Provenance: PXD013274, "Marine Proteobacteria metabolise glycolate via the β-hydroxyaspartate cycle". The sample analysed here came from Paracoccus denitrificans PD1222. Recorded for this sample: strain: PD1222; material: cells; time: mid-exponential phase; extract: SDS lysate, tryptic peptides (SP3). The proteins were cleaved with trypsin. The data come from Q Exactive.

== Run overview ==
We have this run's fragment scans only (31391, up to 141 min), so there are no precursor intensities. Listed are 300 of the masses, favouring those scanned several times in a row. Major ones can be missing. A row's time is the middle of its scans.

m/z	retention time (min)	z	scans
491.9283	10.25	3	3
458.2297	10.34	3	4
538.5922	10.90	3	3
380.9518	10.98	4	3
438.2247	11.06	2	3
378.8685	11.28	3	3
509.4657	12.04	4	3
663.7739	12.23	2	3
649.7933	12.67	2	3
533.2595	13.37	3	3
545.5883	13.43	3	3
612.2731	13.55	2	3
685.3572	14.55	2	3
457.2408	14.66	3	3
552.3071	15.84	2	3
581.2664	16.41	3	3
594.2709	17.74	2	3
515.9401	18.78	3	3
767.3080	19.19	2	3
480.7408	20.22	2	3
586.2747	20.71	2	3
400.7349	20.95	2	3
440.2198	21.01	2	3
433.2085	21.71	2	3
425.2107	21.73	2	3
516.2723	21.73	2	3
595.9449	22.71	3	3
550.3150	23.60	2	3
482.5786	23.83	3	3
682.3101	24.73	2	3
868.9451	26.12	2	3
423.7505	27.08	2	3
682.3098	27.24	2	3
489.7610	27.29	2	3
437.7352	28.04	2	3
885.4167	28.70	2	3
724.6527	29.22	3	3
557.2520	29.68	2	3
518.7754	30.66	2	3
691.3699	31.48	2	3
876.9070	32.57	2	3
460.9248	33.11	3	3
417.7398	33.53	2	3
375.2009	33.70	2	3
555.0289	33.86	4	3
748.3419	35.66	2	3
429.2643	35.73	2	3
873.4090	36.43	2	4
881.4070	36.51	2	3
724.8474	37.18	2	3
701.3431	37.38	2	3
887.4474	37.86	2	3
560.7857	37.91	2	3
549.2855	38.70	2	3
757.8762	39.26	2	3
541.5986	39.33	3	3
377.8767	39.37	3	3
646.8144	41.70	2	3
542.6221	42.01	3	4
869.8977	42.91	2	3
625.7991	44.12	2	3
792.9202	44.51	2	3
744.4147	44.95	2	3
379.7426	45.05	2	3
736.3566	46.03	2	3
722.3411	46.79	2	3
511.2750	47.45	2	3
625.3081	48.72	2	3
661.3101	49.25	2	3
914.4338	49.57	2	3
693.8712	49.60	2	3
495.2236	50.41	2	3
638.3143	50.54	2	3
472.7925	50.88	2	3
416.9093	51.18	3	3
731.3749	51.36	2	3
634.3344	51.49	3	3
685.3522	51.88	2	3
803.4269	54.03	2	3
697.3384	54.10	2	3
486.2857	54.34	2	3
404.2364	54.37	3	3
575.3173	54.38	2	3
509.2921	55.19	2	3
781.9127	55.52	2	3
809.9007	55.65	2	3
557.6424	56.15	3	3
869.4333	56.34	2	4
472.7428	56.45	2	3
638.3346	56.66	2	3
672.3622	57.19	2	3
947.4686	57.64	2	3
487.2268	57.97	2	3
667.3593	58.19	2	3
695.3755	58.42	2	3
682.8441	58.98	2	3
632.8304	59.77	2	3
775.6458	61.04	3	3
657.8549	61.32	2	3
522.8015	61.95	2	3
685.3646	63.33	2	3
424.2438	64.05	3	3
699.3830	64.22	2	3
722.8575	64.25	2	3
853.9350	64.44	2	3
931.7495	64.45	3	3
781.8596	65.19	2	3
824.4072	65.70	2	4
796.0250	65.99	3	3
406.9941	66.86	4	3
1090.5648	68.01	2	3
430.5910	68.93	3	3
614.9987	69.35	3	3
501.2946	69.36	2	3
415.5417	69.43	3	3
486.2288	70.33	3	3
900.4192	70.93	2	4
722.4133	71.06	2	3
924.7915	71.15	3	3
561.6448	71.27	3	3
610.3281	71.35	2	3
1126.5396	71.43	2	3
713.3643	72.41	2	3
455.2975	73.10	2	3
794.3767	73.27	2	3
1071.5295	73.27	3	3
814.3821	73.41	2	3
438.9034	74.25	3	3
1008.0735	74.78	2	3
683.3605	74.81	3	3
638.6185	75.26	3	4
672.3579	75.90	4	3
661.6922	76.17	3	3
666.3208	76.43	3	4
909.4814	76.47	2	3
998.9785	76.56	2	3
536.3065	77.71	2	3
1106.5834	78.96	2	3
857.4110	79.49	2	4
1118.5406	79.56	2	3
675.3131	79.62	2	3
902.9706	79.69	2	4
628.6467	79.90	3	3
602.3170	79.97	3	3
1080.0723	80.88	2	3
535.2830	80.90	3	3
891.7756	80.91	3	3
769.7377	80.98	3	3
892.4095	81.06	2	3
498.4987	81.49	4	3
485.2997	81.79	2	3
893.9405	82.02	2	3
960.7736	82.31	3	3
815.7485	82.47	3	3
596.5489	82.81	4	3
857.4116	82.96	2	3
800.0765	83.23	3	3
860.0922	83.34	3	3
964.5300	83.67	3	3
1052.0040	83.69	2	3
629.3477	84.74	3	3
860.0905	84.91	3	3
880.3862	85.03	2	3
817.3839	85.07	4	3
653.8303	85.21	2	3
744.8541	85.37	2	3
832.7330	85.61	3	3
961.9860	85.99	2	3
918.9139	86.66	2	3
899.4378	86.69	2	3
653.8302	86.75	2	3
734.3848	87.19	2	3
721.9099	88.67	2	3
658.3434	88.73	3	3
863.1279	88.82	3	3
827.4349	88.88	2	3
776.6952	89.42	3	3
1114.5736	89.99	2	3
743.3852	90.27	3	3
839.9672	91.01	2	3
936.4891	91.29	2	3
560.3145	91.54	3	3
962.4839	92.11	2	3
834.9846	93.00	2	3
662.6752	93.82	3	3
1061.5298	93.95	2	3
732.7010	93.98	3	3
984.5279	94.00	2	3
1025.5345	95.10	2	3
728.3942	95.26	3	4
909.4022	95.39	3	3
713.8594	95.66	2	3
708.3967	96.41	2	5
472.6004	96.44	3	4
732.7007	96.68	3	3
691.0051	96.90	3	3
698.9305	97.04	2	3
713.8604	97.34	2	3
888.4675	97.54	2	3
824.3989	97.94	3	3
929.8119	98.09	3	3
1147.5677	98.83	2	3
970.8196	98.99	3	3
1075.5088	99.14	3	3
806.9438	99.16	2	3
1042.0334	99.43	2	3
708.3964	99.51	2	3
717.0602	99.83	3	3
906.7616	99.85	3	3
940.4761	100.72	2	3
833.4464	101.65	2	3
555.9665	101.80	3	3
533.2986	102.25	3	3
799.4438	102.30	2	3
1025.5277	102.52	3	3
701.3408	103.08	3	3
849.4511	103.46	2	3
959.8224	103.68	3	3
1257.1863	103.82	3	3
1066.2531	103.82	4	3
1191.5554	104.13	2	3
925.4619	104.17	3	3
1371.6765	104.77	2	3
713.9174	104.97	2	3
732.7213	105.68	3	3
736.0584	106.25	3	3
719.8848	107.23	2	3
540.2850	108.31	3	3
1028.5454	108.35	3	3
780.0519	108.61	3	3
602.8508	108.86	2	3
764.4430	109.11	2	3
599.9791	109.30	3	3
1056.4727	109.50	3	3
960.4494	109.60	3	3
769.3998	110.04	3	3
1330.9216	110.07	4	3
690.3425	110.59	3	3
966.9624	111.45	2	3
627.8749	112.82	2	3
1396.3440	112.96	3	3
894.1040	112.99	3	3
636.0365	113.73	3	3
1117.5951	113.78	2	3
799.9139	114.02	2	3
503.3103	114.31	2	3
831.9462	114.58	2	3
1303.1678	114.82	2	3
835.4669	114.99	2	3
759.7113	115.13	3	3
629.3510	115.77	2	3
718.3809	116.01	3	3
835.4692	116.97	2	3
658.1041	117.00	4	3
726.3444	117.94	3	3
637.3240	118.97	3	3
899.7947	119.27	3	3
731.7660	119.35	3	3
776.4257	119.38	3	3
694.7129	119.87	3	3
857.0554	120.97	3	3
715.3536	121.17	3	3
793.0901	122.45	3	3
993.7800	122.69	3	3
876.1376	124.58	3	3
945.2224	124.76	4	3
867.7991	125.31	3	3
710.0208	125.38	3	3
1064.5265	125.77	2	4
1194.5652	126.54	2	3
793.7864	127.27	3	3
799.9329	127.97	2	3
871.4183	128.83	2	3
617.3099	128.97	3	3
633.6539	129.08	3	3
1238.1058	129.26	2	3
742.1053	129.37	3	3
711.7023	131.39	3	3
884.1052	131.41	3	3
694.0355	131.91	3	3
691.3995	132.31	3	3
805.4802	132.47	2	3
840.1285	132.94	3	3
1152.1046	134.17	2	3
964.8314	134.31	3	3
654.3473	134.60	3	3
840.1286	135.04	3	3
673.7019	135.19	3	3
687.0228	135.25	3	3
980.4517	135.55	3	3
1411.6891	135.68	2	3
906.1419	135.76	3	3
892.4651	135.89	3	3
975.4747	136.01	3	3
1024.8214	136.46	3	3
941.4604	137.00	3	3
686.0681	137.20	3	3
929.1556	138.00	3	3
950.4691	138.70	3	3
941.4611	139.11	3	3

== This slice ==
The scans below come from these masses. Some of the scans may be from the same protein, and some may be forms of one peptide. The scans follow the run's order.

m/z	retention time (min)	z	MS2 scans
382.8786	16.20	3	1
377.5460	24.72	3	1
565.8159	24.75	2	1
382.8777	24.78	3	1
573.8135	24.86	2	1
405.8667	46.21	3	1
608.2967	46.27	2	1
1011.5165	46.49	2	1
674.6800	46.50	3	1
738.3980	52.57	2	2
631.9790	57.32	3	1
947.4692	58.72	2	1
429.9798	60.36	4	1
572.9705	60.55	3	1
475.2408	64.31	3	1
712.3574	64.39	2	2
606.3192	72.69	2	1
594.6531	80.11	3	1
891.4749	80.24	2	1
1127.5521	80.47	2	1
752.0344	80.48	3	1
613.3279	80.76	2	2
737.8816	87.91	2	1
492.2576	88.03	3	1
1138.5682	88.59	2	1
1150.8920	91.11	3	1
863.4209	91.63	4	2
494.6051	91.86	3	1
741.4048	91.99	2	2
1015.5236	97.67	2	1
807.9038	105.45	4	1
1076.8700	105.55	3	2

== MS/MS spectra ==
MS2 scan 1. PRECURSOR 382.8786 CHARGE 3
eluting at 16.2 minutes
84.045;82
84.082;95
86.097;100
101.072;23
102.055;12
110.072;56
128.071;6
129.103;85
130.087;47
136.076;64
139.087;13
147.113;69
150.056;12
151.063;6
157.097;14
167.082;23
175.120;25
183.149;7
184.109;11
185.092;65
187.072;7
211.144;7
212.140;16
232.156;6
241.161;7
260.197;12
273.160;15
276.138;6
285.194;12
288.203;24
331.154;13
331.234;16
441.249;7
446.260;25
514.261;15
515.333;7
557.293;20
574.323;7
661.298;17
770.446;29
Best hit: TM[+15.9949]KPVQDALK
Match probability: 99%
Other possibilities: none
Interpreted peaks:
ion	m/z
y1	147.113
y2	260.197
y3	331.234
y4	446.260
y5	574.323
y7	770.446
y1-H2O	129.103
y1-NH3	130.087
y5-NH3	557.293
b2-CH4SO	185.092
imm(Q-NH3)	84.045
imm(K-NH3)	84.082
imm(L/I)	86.097
imm(Q)	101.072

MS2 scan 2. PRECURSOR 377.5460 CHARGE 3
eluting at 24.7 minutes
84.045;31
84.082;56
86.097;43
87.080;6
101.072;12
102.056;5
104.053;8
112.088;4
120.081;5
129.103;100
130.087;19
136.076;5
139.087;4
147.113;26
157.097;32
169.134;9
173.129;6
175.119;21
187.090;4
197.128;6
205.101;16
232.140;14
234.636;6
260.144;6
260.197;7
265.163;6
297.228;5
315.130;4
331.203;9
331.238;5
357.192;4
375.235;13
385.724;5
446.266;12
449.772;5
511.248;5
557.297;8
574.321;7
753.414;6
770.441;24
Compared with scan 1, the neutral mass is about 16.00 Da lighter. Recurring here: that scan's y1, y2, y3, y4, y5 and y7.
Best hit: TMKPVQDALK
Match probability: 99%
Other possibilities: none
Interpreted peaks:
ion	m/z
y1	147.113
y2	260.197
y3	331.238
y4	446.266
y5	574.321
y7	770.441
y7++	385.724
y8++	449.772
y1-H2O	129.103
y1-NH3	130.087
y5-NH3	557.297
y7-NH3	753.414
a2	205.101
int(QDA)	315.130
int(PVQDA)	511.248
imm(Q-NH3)	84.045
imm(K-NH3)	84.082
imm(L/I)	86.097
imm(Q)	101.072
imm(M)	104.053

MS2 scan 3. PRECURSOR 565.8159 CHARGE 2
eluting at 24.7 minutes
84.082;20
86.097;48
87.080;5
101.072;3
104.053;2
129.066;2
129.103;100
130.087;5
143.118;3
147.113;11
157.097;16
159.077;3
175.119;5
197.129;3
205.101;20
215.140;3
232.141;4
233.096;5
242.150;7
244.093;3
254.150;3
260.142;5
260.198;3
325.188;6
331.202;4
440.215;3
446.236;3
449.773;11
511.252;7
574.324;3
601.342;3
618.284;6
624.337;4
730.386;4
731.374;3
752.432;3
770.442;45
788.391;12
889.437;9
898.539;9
The same neutral mass as scan 2, in a different charge state and at about the same time. The peaks in common include scan 2's y1, y2, y5, y7 and y8++.
Best hit: TMKPVQDALK
Match probability: 99%
Other possibilities: none
Interpreted peaks:
ion	m/z
y1	147.113
y2	260.198
y5	574.324
y7	770.442
y8	898.539
y8++	449.773
b2	233.096
y1-H2O	129.103
y1-NH3	130.087
y7-H2O	752.432
a2	205.101
int(PVQ)	325.188
int(PVQD)	440.215
int(PVQDA)	511.252
int(PVQDAL)	624.337
imm(K-NH3)	84.082
imm(L/I)	86.097
imm(Q)	101.072
imm(M)	104.053
Probably co-isolated: AGLTGLNDNQK (2+, m/z 565.79): b2 129.066, b3 242.150, y5 618.284, y6 731.374, y7 788.391, y8 889.437

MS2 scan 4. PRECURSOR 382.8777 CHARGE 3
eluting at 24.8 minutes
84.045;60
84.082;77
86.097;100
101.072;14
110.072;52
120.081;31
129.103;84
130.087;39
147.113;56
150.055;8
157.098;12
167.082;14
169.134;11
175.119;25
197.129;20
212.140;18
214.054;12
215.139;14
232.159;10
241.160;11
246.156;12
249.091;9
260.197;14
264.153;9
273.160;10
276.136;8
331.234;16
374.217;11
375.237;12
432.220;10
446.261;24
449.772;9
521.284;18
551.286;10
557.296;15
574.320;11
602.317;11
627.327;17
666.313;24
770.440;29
Same precursor as scan 1, but 9 min later. The peaks in common include that scan's y1, y2, y3, y4, y5 and y7.
Best hit: TM[+15.9949]KPVQDALK
Match probability: 99%
Other possibilities: none
Interpreted peaks:
ion	m/z
y1	147.113
y2	260.197
y3	331.234
y4	446.261
y5	574.320
y7	770.440
y8++	449.772
b2	249.091
y1-H2O	129.103
y1-NH3	130.087
y5-NH3	557.296
imm(Q-NH3)	84.045
imm(K-NH3)	84.082
imm(L/I)	86.097
imm(Q)	101.072

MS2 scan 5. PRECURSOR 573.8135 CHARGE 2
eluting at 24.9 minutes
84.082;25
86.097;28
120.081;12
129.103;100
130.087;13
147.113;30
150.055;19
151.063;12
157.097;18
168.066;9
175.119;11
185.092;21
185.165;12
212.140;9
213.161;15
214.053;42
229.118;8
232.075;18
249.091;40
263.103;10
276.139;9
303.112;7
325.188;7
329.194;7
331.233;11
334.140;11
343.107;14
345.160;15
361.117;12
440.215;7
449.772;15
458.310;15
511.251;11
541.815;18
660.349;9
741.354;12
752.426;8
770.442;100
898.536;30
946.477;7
Same neutral mass as scan 4, at another charge and at about the same time. Recurring here: scan 4's b2, y1, y3, y7 and y8++.
Best hit: TM[+15.9949]KPVQDALK
Match probability: 90%
Other possibilities: none
Interpreted peaks:
ion	m/z
y1	147.113
y3	331.233
y7	770.442
y8	898.536
y8++	449.772
b2	249.091
y1-H2O	129.103
y1-NH3	130.087
y7-H2O	752.426
b2-CH4SO	185.092
p-CH4SO++	541.815
int(PVQ)	325.188
int(PVQD)	440.215
int(PVQDA)	511.251
imm(K-NH3)	84.082
imm(L/I)	86.097

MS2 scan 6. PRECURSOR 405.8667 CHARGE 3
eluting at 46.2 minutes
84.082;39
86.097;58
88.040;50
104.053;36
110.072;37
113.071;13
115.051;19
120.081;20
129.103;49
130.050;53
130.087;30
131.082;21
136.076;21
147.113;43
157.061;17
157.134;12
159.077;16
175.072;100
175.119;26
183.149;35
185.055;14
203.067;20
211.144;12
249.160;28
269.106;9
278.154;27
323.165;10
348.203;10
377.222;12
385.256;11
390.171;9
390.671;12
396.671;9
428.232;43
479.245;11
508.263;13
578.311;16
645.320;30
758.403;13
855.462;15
Best hit: DSGTPLHMVMK
Match probability: 99%
Other possibilities: none
Interpreted peaks:
ion	m/z
y1	147.113
y2	278.154
y3	377.222
y4	508.263
y5	645.320
y5++	323.165
y6	758.403
y7	855.462
y7++	428.232
b2	203.067
y1-H2O	129.103
y1-NH3	130.087
b2-H2O	185.055
a1	88.040
a2	175.072
int(GT-CO)	131.082
int(GT)	159.077
int(PL-CO)	183.149
int(PL)	211.144
int(HM)	269.106
int(PLH)	348.203
int(PLHM)	479.245
int(PLHMV)	578.311
imm(K-NH3)	84.082
imm(L/I)	86.097
imm(M)	104.053
imm(H)	110.072

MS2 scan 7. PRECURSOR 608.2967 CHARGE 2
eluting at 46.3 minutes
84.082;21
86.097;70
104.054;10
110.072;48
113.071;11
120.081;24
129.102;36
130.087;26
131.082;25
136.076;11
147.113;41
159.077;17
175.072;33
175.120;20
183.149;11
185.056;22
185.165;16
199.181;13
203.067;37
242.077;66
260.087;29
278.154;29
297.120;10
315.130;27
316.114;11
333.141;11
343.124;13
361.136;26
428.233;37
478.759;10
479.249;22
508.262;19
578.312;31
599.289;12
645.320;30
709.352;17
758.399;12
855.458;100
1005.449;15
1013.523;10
Same neutral mass as scan 6, in a different charge state and at about the same time. Shared peaks include scan 6's b2, y1, y2, y4, y5, y6, y7 and y7++.
Best hit: DSGTPLHMVMK
Match probability: 99%
Other possibilities: none
Interpreted peaks:
ion	m/z
y1	147.113
y2	278.154
y4	508.262
y5	645.320
y6	758.399
y7	855.458
y7++	428.233
y8++	478.759
y9	1013.523
b2	203.067
b3	260.087
b4	361.136
y1-H2O	129.102
y1-NH3	130.087
b2-H2O	185.056
b3-H2O	242.077
b4-H2O	343.124
a2	175.072
a4	333.141
p-H2O++	599.289
int(GT-CO)	131.082
int(GT)	159.077
int(PLHMV)	578.312
int(PLHMVM)	709.352
imm(K-NH3)	84.082
imm(L/I)	86.097
imm(M)	104.054
imm(H)	110.072

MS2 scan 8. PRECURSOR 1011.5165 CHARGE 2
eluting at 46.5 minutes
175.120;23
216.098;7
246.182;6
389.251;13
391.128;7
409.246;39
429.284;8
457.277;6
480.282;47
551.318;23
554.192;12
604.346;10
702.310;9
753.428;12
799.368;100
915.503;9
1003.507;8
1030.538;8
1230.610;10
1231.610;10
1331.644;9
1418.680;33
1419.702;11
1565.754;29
Best hit: KSQIFSTAEDNQNAVTIR
Match probability: 90%
Other possibilities: none
Interpreted peaks:
ion	m/z
y1	175.120
y3	389.251
y8	915.503
y9	1030.538
y11	1230.610
y12	1331.644
y13	1418.680
y14	1565.754
b4	457.277
b5	604.346
a4	429.284
y11 isotope	1231.610

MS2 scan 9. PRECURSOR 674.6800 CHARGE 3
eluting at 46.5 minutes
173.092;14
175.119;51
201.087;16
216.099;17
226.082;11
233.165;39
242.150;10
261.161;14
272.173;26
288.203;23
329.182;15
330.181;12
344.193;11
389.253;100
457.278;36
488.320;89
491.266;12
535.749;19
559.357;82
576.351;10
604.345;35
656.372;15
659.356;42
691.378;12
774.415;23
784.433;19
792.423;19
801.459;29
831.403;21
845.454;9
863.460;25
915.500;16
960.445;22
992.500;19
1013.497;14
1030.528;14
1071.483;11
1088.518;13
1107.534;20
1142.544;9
Same neutral mass as scan 8, in a different charge state and at about the same time. The peaks in common include that scan's b4, b5, y1, y3, y8 and y9.
Best hit: KSQIFSTAEDNQNAVTIR
Match probability: 99%
Other possibilities: none
Interpreted peaks:
ion	m/z
y1	175.119
y2	288.203
y3	389.253
y4	488.320
y5	559.357
y7	801.459
y8	915.500
y9	1030.528
b3	344.193
b4	457.278
b5	604.345
b6	691.378
b7	792.423
b8	863.460
b9	992.500
b10	1107.534
y6-NH3	656.372
y7-NH3	784.433
y9-NH3	1013.497
y10-NH3	1142.544
b7-H2O	774.415
b8-H2O	845.454
a5	576.351
int(TA)	173.092
int(AE)	201.087
int(SQ)	216.099
int(QI)	242.150
int(SQI)	329.182
Probably co-isolated: FLQEGDPAAMAAK (2+, m/z 674.83): b2 261.161, y5 491.266, y7 659.356, y9 831.403, y10 960.445

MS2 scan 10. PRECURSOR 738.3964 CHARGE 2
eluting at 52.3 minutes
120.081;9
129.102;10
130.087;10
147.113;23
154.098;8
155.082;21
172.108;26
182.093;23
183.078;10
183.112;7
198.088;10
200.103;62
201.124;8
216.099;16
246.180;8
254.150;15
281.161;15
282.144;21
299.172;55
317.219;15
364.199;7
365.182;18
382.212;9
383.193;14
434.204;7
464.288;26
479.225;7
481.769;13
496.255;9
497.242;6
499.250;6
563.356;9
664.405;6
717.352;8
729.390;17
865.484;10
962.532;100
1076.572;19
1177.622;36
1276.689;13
Best hit: QAVTNPSNTVFAVK
Match probability: 99%
Other possibilities: none
Interpreted peaks:
ion	m/z
y1	147.113
y2	246.180
y3	317.219
y4	464.288
y5	563.356
y6	664.405
y8	865.484
y9	962.532
y9++	481.769
y10	1076.572
y11	1177.622
y12	1276.689
b2	200.103
b3	299.172
y1-H2O	129.102
y1-NH3	130.087
b2-H2O	182.093
b2-NH3	183.078
b3-H2O	281.161
b3-NH3	282.144
b4-H2O	382.212
b4-NH3	383.193
b5-H2O	496.255
a2	172.108
p-H2O++	729.390
int(VT-H2O)	183.112
int(TN-H2O)	198.088
int(VT)	201.124
int(TN)	216.099
int(PSNTV)	499.250
imm(F)	120.081

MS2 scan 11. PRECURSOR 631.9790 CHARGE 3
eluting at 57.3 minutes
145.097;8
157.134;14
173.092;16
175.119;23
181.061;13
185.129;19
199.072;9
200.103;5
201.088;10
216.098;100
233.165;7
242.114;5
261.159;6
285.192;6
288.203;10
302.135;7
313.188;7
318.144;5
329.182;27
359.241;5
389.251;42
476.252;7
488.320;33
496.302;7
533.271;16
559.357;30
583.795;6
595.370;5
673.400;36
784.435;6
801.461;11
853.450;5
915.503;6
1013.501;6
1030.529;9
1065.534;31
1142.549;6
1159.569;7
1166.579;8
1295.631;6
Relative to scan 9, this peptide measures about 128.10 Da lighter. Recurring here: scan 9's y1, y2, y3, y4, y5, y7, y8 and y9. Moved by the same mass: scan 9's b4 to 329.182 (b3 here), b5 to 476.252 (b4 here).
Best hit: SQIFSTAEDNQNAVTIR
Match probability: 99%
Other possibilities: none
Interpreted peaks:
ion	m/z
y1	175.119
y2	288.203
y3	389.251
y4	488.320
y5	559.357
y6	673.400
y7	801.461
y8	915.503
y9	1030.529
y10	1159.569
b2	216.098
b3	329.182
b4	476.252
y7-NH3	784.435
y9-NH3	1013.501
y10-NH3	1142.549
b2-NH3	199.072
int(TA-CO)	145.097
int(TA)	173.092
int(AE)	201.088
int(IF-CO)	233.165
int(IF)	261.159
int(TAE)	302.135
Probably co-isolated: IAAGLTAETPDEEVHALR (3+, m/z 631.66): b2 185.129, b4 313.188, y3 359.241, y4 496.302, y5 595.370, y7 853.450, y9 1065.534, y10 1166.579, y11 1295.631

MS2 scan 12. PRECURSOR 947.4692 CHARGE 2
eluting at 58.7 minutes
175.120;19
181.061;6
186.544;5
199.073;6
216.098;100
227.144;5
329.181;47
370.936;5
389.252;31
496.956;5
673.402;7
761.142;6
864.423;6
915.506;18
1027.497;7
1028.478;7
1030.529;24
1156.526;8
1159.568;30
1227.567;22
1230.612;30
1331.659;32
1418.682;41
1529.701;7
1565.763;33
The same neutral mass as scan 11, at another charge. The peaks in common include scan 11's b2, b3, y1, y3, y6, y8, y9 and y10.
Best hit: SQIFSTAEDNQNAVTIR
Match probability: 99%
Other possibilities: none
Interpreted peaks:
ion	m/z
y1	175.120
y3	389.252
y6	673.402
y8	915.506
y9	1030.529
y10	1159.568
y11	1230.612
y12	1331.659
y13	1418.682
y14	1565.763
b2	216.098
b3	329.181
b2-NH3	199.073

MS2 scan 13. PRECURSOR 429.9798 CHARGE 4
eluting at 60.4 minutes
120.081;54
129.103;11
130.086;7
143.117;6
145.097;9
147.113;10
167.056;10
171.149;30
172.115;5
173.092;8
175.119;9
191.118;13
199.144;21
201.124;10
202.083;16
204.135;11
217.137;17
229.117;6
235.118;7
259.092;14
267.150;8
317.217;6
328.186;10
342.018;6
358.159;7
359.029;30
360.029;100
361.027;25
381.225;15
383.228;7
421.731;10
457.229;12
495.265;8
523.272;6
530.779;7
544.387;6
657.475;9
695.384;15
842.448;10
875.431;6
Best hit: VVEEVTAFFGKEPHK
Match probability: 99%
Other possibilities: none
Interpreted peaks:
ion	m/z
y1	147.113
y3	381.225
y3++	191.118
y6	695.384
y7	842.448
y7++	421.731
y8++	495.265
y9++	530.779
b2	199.144
b3	328.186
b4	457.229
y1-H2O	129.103
y1-NH3	130.086
a2	171.149
int(VEE)	358.159
imm(F)	120.081

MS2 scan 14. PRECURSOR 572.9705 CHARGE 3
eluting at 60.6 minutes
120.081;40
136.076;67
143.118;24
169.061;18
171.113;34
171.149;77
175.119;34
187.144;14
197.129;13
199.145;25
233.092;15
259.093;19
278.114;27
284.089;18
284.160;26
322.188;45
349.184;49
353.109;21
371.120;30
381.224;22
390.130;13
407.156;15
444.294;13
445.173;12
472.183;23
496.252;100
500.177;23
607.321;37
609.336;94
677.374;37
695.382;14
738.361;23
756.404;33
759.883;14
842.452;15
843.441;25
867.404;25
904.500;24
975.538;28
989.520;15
Same neutral mass as scan 13, at another charge and at about the same time. Shared peaks include that scan's b2, y3, y6 and y7.
Best hit: VVEEVTAFFGKEPHK
Match probability: 90%
Other possibilities: none
Interpreted peaks:
ion	m/z
y3	381.224
y6	695.382
y7	842.452
y8	989.520
y13++	759.883
b2	199.145
y6-H2O	677.374
a2	171.149
imm(F)	120.081
Probably co-isolated: EGDSFLFSSR (2+, m/z 572.77): y1 175.119, y3 349.184, y4 496.252, y5 609.336, y6 756.404, y7 843.441

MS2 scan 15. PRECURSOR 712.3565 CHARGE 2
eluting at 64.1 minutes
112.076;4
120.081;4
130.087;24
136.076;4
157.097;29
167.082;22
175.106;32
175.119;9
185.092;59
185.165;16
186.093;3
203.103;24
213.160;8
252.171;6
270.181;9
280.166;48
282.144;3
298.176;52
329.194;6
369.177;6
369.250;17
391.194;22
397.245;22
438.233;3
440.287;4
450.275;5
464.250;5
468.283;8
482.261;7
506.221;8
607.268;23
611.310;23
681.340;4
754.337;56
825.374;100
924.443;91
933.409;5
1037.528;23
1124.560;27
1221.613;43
Best hit: TTPSIVAFTDSER
Match probability: 99%
Other possibilities: none
Interpreted peaks:
ion	m/z
y1	175.119
y3	391.194
y4	506.221
y5	607.268
y6	754.337
y7	825.374
y8	924.443
y9	1037.528
y10	1124.560
y11	1221.613
y11++	611.310
b2	203.103
b2-H2O	185.092
b3-H2O	282.144
b4-H2O	369.177
b5-H2O	482.261
a2	175.106
int(IV-CO)	185.165
int(IV)	213.160
int(PSI-H2O)	280.166
int(PSI)	298.176
int(PSIV)	397.245
int(PSIVA)	468.283
imm(F)	120.081

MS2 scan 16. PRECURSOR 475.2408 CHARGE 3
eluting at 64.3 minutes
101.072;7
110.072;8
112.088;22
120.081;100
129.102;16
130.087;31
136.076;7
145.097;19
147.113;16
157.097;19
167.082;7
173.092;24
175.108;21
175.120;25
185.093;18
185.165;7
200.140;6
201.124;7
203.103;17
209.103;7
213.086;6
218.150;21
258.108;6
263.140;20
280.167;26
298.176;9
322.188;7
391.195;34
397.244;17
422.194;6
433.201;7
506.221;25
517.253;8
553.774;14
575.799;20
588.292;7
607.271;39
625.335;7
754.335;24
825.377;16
Same neutral mass as scan 15, in a different charge state and at about the same time. Shared peaks include that scan's b2, y1, y3, y4, y5, y6 and y7.
Best hit: TTPSIVAFTDSER
Match probability: 99%
Other possibilities: none
Interpreted peaks:
ion	m/z
y1	175.120
y3	391.195
y4	506.221
y5	607.271
y6	754.335
y7	825.377
b2	203.103
y10-H2O++	553.774
b2-H2O	185.093
a2	175.108
int(SI)	201.124
int(PSI-H2O)	280.167
int(PSI)	298.176
int(PSIV)	397.244
imm(R-NH3)	112.088
imm(F)	120.081

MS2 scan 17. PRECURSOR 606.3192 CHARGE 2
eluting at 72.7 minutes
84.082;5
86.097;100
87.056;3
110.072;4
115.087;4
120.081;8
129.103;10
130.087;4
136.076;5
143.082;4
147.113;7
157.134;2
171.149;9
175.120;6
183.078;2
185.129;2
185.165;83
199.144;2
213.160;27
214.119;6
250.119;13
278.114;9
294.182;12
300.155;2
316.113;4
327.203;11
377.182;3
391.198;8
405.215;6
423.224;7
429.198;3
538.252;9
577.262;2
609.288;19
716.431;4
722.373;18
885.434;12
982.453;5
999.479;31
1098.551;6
Best hit: IVNYLADEFK
Match probability: 99%
Other possibilities: none
Interpreted peaks:
ion	m/z
y1	147.113
y2	294.182
y3	423.224
y4	538.252
y5	609.288
y6	722.373
y7	885.434
y8	999.479
y9	1098.551
b2	213.160
b3	327.203
y1-H2O	129.103
y1-NH3	130.087
y3-H2O	405.215
y8-NH3	982.453
a2	185.165
int(LA-CO)	157.134
int(LA)	185.129
int(VN)	214.119
int(NY-CO)	250.119
int(NY)	278.114
int(LAD)	300.155
int(ADE)	316.113
int(VNY)	377.182
int(NYL)	391.198
int(LADE)	429.198
imm(K-NH3)	84.082
imm(L/I)	86.097
imm(N)	87.056
imm(F)	120.081
imm(Y)	136.076

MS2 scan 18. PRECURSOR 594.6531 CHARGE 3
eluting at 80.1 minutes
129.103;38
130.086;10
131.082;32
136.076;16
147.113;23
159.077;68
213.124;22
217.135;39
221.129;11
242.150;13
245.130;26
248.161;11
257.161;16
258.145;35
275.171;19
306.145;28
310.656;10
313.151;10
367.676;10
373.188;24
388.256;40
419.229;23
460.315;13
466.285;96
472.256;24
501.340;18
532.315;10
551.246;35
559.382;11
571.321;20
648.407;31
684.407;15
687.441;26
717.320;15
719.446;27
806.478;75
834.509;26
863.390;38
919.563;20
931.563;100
Best hit: GDKYSPSQISAFILQK
Match probability: 99%
Other possibilities: none
Interpreted peaks:
ion	m/z
y1	147.113
y2	275.171
y3	388.256
y4	501.340
y5	648.407
y6	719.446
y7	806.478
y8	919.563
b5	551.246
b8	863.390
y1-H2O	129.103
y1-NH3	130.086
y2-H2O	257.161
y2-NH3	258.145
b7-H2O	717.320
int(SAF)	306.145
int(PSQ)	313.151
int(ISAF)	419.229
imm(Y)	136.076
Probably co-isolated: SAVPFQVVLTK (2+, m/z 594.85): b2 159.077, y2 248.161, y4 460.315, y5 559.382, y6 687.441, y7 834.509, y8 931.563

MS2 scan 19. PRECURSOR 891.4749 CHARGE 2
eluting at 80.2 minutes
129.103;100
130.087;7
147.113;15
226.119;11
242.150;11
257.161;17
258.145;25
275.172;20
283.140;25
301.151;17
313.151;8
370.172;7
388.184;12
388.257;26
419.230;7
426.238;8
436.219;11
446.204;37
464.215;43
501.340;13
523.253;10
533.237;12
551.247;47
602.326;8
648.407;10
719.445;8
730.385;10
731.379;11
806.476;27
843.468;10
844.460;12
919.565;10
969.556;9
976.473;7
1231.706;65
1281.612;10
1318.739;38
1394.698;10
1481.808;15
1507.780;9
The same neutral mass as scan 18, at another charge and at about the same time. Shared peaks include that scan's y1, y2, y3, y4, y5, y6, y7 and y8.
Best hit: GDKYSPSQISAFILQK
Match probability: 99%
Other possibilities: none
Interpreted peaks:
ion	m/z
y1	147.113
y2	275.172
y3	388.257
y4	501.340
y5	648.407
y6	719.445
y7	806.476
y8	919.565
y11	1231.706
y12	1318.739
y13	1481.808
b3	301.151
b4	464.215
b5	551.247
b9	976.473
b12	1281.612
b13	1394.698
b14	1507.780
y1-H2O	129.103
y1-NH3	130.087
y2-H2O	257.161
y2-NH3	258.145
b3-H2O	283.140
b4-H2O	446.204
b5-H2O	533.237
b10-H2O++	523.253
a4	436.219
int(QI)	242.150
int(PSQ)	313.151
int(ISAF)	419.230
int(PSQI)	426.238

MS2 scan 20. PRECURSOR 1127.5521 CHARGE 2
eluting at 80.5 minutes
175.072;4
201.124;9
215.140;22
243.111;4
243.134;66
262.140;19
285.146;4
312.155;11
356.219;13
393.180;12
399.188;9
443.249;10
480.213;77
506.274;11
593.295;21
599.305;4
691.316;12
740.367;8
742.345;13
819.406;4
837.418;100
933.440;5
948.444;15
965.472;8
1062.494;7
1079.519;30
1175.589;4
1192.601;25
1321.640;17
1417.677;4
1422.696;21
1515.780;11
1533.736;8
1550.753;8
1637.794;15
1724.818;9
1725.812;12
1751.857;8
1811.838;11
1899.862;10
Best hit: IELSSSSQTEINQPFISMDK
Match probability: 99%
Other possibilities: none
Interpreted peaks:
ion	m/z
y2	262.140
y3	393.180
y4	480.213
y5	593.295
y6	740.367
y7	837.418
y8	965.472
y9	1079.519
y10	1192.601
y11	1321.640
y12	1422.696
y13	1550.753
y14	1637.794
y14++	819.406
y15	1724.818
y16	1811.838
b2	243.134
b3	356.219
b4	443.249
b9	933.440
b10	1062.494
b11	1175.589
b13	1417.677
y8-NH3	948.444
y13-NH3	1533.736
b6-H2O	599.305
a2	215.140
int(SS)	175.072
int(LS)	201.124
int(NQ)	243.111
int(PFISMD)	691.316
y15 isotope	1725.812

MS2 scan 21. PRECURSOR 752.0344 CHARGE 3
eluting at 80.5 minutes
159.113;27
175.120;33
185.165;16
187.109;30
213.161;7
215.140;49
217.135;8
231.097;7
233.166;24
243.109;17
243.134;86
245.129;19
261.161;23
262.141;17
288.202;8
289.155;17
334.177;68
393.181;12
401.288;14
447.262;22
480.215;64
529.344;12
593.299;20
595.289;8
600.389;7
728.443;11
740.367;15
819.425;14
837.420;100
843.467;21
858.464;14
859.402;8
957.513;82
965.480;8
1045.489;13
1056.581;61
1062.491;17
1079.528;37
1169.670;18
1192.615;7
The same neutral mass as scan 20, at another charge and at about the same time. Recurring here: that scan's y3, y4, y5, y6, y7, y8, y9 and y10.
Best hit: IELSSSSQTEINQPFISMDK
Match probability: 99%
Other possibilities: none
Interpreted peaks:
ion	m/z
y2	262.141
y3	393.181
y4	480.215
y5	593.299
y6	740.367
y7	837.420
y8	965.480
y9	1079.528
y10	1192.615
b2	243.134
b10	1062.491
a2	215.140
int(PF-CO)	217.135
int(TE)	231.097
int(FI-CO)	233.166
int(NQ)	243.109
int(PF)	245.129
int(FI)	261.161

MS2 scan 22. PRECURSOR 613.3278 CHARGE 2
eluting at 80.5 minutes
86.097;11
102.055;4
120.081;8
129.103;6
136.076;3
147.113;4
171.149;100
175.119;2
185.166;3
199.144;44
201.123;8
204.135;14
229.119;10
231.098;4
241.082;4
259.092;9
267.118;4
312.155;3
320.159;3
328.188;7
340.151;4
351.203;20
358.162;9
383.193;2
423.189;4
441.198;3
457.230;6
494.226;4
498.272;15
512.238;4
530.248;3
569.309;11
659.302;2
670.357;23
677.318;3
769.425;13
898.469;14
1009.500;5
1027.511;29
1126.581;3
Against scan 14, this peptide measures about 491.25 Da lighter. Recurring here: that scan's b2. Moved by the same mass: that scan's y6 to 204.135 (y2 here), y7 to 351.203 (y3 here), y8 to 498.272 (y4 here).
Best hit: VVEEVTAFFGK
Match probability: 99%
Other possibilities: none
Interpreted peaks:
ion	m/z
y1	147.113
y2	204.135
y3	351.203
y4	498.272
y5	569.309
y6	670.357
y7	769.425
y8	898.469
y9	1027.511
y10	1126.581
b2	199.144
b3	328.188
b4	457.230
y1-H2O	129.103
y9-H2O	1009.500
a2	171.149
int(VT)	201.123
int(VE)	229.119
int(EE-CO)	231.098
int(EE-H2O)	241.082
int(EE)	259.092
int(TAF)	320.159
int(VEE-H2O)	340.151
int(VEE)	358.162
imm(E)	102.055
imm(F)	120.081

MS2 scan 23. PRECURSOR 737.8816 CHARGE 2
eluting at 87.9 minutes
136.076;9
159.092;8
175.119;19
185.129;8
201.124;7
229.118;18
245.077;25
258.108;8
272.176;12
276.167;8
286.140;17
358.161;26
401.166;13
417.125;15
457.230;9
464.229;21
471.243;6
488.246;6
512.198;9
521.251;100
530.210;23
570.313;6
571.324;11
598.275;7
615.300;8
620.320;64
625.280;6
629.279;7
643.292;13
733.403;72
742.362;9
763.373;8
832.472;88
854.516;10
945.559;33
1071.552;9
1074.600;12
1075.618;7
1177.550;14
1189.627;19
Best hit: GDIDEIVLVGGMTR
Match probability: 99%
Other possibilities: none
Interpreted peaks:
ion	m/z
y1	175.119
y2	276.167
y4	464.229
y5	521.251
y6	620.320
y7	733.403
y8	832.472
y9	945.559
y10	1074.600
y11	1189.627
b3	286.140
b4	401.166
b5	530.210
b6	643.292
b7	742.362
b5-H2O	512.198
b6-H2O	625.280
a6	615.300
int(DI-CO)	201.124
int(DI)	229.118
int(DE)	245.077
int(IDE)	358.161
int(DEIV)	457.230
int(IDEI)	471.243

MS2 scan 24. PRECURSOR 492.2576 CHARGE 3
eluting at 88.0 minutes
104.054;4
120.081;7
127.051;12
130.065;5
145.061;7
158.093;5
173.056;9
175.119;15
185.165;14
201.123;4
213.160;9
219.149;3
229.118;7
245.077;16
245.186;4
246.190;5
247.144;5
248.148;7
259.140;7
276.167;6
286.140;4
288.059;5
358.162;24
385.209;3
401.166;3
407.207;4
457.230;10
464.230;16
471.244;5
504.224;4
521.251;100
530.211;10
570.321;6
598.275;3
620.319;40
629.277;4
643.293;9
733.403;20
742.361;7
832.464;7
The same neutral mass as scan 23, at another charge and at about the same time. The peaks in common include scan 23's b6, b7, y1, y2, y4, y5, y6 and y7.
Best hit: GDIDEIVLVGGMTR
Match probability: 99%
Other possibilities: none
Interpreted peaks:
ion	m/z
y1	175.119
y2	276.167
y3	407.207
y4	464.230
y5	521.251
y6	620.319
y7	733.403
b2	173.056
b3	286.140
b4	401.166
b5	530.211
b6	643.293
b7	742.361
y1-NH3	158.093
y2-NH3	259.140
y5-NH3	504.224
a2	145.061
int(IV-CO)	185.165
int(DI-CO)	201.123
int(IV)	213.160
int(DI)	229.118
int(DE)	245.077
int(IDE)	358.162
int(DEIV)	457.230
int(IDEI)	471.244
imm(M)	104.054

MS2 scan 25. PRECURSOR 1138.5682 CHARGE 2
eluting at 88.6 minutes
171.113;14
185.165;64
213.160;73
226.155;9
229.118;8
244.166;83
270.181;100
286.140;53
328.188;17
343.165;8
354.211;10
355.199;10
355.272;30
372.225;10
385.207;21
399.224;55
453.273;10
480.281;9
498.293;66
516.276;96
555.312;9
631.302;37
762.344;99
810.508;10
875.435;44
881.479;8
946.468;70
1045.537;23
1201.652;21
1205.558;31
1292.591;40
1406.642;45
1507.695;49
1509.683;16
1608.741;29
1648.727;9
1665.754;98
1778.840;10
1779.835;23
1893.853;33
Best hit: VIGIDLGTTNSC[+57.0215]VAIMDGSQPK
Match probability: 99%
Other possibilities: none
Interpreted peaks:
ion	m/z
y2	244.166
y3	372.225
y5	516.276
y6	631.302
y7	762.344
y8	875.435
y9	946.468
y10	1045.537
y11	1205.558
y12	1292.591
y13	1406.642
y14	1507.695
y15	1608.741
y16	1665.754
y17	1778.840
y18	1893.853
b2	213.160
b3	270.181
b5	498.293
y2-H2O	226.155
y3-H2O	354.211
y3-NH3	355.199
y16-NH3	1648.727
b5-H2O	480.281
a2	185.165
int(IG)	171.113
int(ID)	229.118
int(GID)	286.140
int(IGID)	399.224

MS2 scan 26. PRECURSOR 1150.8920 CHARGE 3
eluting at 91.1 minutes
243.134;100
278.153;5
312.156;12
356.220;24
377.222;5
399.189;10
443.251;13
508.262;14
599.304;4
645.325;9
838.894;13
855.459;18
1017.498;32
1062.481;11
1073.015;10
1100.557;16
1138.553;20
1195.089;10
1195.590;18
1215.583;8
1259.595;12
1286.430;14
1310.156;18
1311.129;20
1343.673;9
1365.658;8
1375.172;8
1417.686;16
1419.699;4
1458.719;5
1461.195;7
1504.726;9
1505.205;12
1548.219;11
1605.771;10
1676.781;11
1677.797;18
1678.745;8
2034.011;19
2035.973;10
Against scan 20, the neutral mass is about 1196.56 Da heavier. The peaks in common include that scan's b2, b3, b4, b10 and b13. Shifted by that mass: scan 20's y2 to 1458.719 (y13 here), y4 to 1676.781 (y15 here), y7 to 2034.011 (y18 here).
Best hit: IELSSSSQTEINQPFISMDKDSGTPLHMVMK
Match probability: 99%
Other possibilities: none
Interpreted peaks:
ion	m/z
y2	278.153
y3	377.222
y4	508.262
y5	645.325
y7	855.459
y10	1100.557
y11	1215.583
y12	1343.673
y13	1458.719
y15	1676.781
y15++	838.894
y18	2034.011
y18++	1017.498
y20++	1138.553
y21++	1195.089
y22++	1259.595
y23++	1310.156
y26++	1461.195
y27++	1504.726
y28++	1548.219
b2	243.134
b3	356.220
b4	443.251
b10	1062.481
b13	1417.686
y19-NH3++	1073.015
y24-NH3++	1365.658
b6-H2O	599.304
y21++ isotope	1195.590
y15 isotope	1677.797

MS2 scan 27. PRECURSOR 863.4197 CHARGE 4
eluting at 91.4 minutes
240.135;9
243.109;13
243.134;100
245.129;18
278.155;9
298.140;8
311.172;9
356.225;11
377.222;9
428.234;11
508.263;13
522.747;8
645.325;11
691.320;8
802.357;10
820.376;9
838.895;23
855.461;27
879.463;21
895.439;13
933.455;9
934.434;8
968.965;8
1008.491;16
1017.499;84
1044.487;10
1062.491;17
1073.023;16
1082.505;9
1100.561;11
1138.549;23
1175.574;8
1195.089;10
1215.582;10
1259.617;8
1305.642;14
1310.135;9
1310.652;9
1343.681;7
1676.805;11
Same neutral mass as scan 26, in a different charge state and at about the same time. The peaks in common include that scan's y11, y12, y15++, y18++, y20++, y21++, y22++ and y23++.
Best hit: IELSSSSQTEINQPFISMDKDSGTPLHMVMK
Match probability: 99%
Other possibilities: none
Interpreted peaks:
ion	m/z
y2	278.155
y3	377.222
y4	508.263
y5	645.325
y7	855.461
y7++	428.234
y10	1100.561
y11	1215.582
y12	1343.681
y15++	838.895
y16++	895.439
y17++	968.965
y18++	1017.499
y20++	1138.549
y21++	1195.089
y22++	1259.617
y23++	1310.135
b2	243.134
b9	933.455
b10	1062.491
b11	1175.574
y18-H2O++	1008.491
y19-NH3++	1073.023
b10-H2O	1044.487
int(NQ)	243.109
int(PF)	245.129

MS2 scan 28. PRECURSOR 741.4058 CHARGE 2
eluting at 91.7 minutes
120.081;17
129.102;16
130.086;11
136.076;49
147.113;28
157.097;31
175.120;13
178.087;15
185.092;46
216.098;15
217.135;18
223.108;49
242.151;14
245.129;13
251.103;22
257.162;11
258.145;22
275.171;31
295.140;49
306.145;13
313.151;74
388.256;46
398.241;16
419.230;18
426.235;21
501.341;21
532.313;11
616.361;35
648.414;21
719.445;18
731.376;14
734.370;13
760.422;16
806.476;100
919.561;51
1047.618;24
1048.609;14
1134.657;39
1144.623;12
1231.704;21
Relative to scan 19, the neutral mass is about 300.14 Da lighter. The peaks in common include scan 19's y2, y3, y4, y5, y6, y7, y8 and y11. Shifted by that mass: scan 19's b5 to 251.103 (b2 here).
Best hit: YSPSQISAFILQK
Match probability: 99%
Other possibilities: none
Interpreted peaks:
ion	m/z
y1	147.113
y2	275.171
y3	388.256
y4	501.341
y5	648.414
y6	719.445
y7	806.476
y8	919.561
y9	1047.618
y10	1134.657
y11	1231.704
y11++	616.361
b2	251.103
y1-H2O	129.102
y1-NH3	130.086
y2-H2O	257.162
y2-NH3	258.145
a2	223.108
int(SP-CO)	157.097
int(SP)	185.092
int(SQ)	216.098
int(QI)	242.151
int(PSQ-H2O)	295.140
int(SAF)	306.145
int(PSQ)	313.151
int(ISAF)	419.230
int(PSQI)	426.235
imm(F)	120.081
imm(Y)	136.076

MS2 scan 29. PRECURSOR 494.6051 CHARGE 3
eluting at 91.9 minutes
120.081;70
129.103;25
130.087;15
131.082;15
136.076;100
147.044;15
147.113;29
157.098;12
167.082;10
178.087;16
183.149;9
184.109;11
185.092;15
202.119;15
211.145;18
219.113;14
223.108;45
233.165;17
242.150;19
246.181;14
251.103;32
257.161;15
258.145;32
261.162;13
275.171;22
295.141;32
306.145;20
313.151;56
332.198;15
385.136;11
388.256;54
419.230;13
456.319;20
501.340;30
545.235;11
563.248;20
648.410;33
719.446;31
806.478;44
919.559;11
The same neutral mass as scan 28, in a different charge state and at about the same time. Shared peaks include that scan's y1, y2, y3, y4, y5, y6, y7 and y8.
Best hit: YSPSQISAFILQK
Match probability: 99%
Other possibilities: none
Interpreted peaks:
ion	m/z
y1	147.113
y2	275.171
y3	388.256
y4	501.340
y5	648.410
y6	719.446
y7	806.478
y8	919.559
b2	251.103
b5	563.248
y1-H2O	129.103
y1-NH3	130.087
y2-H2O	257.161
y2-NH3	258.145
b5-H2O	545.235
a2	223.108
int(SP-CO)	157.098
int(SP-H2O)	167.082
int(SP)	185.092
int(AF)	219.113
int(FI-CO)	233.165
int(QI)	242.150
int(FI)	261.162
int(PSQ-H2O)	295.141
int(SAF)	306.145
int(PSQ)	313.151
int(AFI)	332.198
int(ISAF)	419.230
imm(F)	120.081
imm(Y)	136.076

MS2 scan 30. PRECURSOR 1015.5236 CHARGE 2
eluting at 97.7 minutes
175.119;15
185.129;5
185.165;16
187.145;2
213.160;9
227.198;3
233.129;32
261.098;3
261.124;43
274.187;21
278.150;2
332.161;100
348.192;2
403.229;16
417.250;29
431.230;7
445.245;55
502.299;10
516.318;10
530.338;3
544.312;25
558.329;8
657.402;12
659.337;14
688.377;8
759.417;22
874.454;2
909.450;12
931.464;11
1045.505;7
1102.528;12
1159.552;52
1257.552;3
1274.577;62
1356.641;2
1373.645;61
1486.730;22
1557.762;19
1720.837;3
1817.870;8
Best hit: LVPYAIVDGGNGDAWVEVR
Match probability: 99%
Other possibilities: none
Interpreted peaks:
ion	m/z
y1	175.119
y2	274.187
y3	403.229
y4	502.299
y5	688.377
y6	759.417
y7	874.454
y8	931.464
y9	1045.505
y10	1102.528
y11	1159.552
y12	1274.577
y13	1373.645
y14	1486.730
y15	1557.762
y16	1720.837
y17	1817.870
y17++	909.450
b2	213.160
b5	544.312
b6	657.402
y12-NH3	1257.552
a2	185.165
a5	516.318
int(AI)	185.129
int(PY-CO)	233.129
int(PY)	261.124
int(PYA)	332.161
int(YAI)	348.192
int(VPYA)	431.230
int(PYAI)	445.245
int(PYAIVD)	659.337

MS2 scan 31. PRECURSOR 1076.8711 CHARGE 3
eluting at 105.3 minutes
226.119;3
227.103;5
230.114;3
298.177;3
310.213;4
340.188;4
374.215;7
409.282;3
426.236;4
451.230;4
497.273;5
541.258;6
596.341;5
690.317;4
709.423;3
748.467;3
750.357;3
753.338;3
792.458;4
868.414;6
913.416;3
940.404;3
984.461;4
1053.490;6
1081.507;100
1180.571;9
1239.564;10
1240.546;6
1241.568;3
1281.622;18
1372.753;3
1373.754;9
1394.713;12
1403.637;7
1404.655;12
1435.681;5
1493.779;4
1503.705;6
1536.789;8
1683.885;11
Best hit: MKETAESYLGEPVTQAVITVPAYFNDAQR
Match probability: 99%
Other possibilities: none
Interpreted peaks:
ion	m/z
y3	374.215
y6	750.357
y7	913.416
y8	984.461
y9	1081.507
y9++	541.258
y10	1180.571
y11	1281.622
y12	1394.713
y13	1493.779
b6	690.317
b8	940.404
b9	1053.490
b11	1239.564
b13	1435.681
b16++	868.414
int(EP)	227.103
int(TQ)	230.114
int(PVT)	298.177
int(PVTQ)	426.236
int(PVTQA)	497.273
int(PVTQAV)	596.341

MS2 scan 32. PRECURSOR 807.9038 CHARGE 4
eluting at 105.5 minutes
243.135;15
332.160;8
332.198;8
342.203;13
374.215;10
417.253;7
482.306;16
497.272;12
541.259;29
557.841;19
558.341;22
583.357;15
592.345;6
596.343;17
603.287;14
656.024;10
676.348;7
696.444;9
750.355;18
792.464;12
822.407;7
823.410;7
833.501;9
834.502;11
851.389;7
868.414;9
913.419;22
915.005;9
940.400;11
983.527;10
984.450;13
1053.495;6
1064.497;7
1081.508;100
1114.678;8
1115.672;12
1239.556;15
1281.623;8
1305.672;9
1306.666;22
Same neutral mass as scan 31, in a different charge state and at about the same time. Recurring here: scan 31's b16++, y3, y6, y7, y8, y9, y9++ and y11.
Best hit: MKETAESYLGEPVTQAVITVPAYFNDAQR
Match probability: 90%
Other possibilities: none
Interpreted peaks:
ion	m/z
y3	374.215
y5	603.287
y6	750.355
y7	913.419
y8	984.450
y9	1081.508
y9++	541.259
y11	1281.623
b8	940.400
b9	1053.495
b11	1239.556
b16++	868.414
int(PAY)	332.160
int(PVTQA)	497.272
int(PVTQAV)	596.343
Probably co-isolated: LEVIHGDALEIDPLAHLTPPIR (3+, m/z 807.12): b2 243.135, b3 342.203, y4 482.306, y5 583.357, b5 592.345, y6 696.444, y7 833.501, y10 1114.678, b12 1305.672

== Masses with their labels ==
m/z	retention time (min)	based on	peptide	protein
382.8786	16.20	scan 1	TM[+15.9949]KPVQDALK	dnaK
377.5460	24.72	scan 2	TMKPVQDALK	dnaK
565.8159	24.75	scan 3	TMKPVQDALK	dnaK
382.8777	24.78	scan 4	TM[+15.9949]KPVQDALK	dnaK
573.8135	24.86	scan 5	TM[+15.9949]KPVQDALK	dnaK
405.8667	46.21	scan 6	DSGTPLHMVMK	dnaK
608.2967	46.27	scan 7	DSGTPLHMVMK	dnaK
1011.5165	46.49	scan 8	KSQIFSTAEDNQNAVTIR	dnaK
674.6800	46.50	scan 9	KSQIFSTAEDNQNAVTIR	dnaK
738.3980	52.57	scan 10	QAVTNPSNTVFAVK	dnaK
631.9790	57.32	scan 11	SQIFSTAEDNQNAVTIR	dnaK
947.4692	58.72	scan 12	SQIFSTAEDNQNAVTIR	dnaK
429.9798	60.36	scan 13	VVEEVTAFFGKEPHK	dnaK
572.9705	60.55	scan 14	VVEEVTAFFGKEPHK	dnaK
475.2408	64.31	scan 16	TTPSIVAFTDSER	dnaK
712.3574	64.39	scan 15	TTPSIVAFTDSER	dnaK
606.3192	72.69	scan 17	IVNYLADEFK	dnaK
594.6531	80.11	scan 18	GDKYSPSQISAFILQK	dnaK
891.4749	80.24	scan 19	GDKYSPSQISAFILQK	dnaK
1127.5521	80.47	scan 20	IELSSSSQTEINQPFISMDK	dnaK
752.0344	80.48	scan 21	IELSSSSQTEINQPFISMDK	dnaK
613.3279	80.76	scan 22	VVEEVTAFFGK	dnaK
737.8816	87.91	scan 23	GDIDEIVLVGGMTR	dnaK
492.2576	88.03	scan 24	GDIDEIVLVGGMTR	dnaK
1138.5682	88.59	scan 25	VIGIDLGTTNSC[+57.0215]VAIMDGSQPK	dnaK
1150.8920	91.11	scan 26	IELSSSSQTEINQPFISMDKDSGTPLHMVMK	dnaK
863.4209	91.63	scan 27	IELSSSSQTEINQPFISMDKDSGTPLHMVMK	dnaK
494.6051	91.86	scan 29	YSPSQISAFILQK	dnaK
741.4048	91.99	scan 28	YSPSQISAFILQK	dnaK
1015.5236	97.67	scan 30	LVPYAIVDGGNGDAWVEVR	dnaK
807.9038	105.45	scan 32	MKETAESYLGEPVTQAVITVPAYFNDAQR	dnaK
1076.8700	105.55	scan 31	MKETAESYLGEPVTQAVITVPAYFNDAQR	dnaK

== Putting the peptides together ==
- Scans 1, 2, 3, 4, 5, 6, 7, 8, 9, 10, 11, 12, 13, 14, 15, 16, 17, 18, 19, 20, 21, 22, 23, 24, 25, 26, 27, 28, 29, 30, 31 and 32: 17 peptides of Chaperone protein DnaK (dnaK, A1B4E9). These scans cover residues 4-25, 35-47, 56-69, 87-150, 230-239, 265-295, 312-321, 328-341, 345-359 and 418-435 of its 638 residues.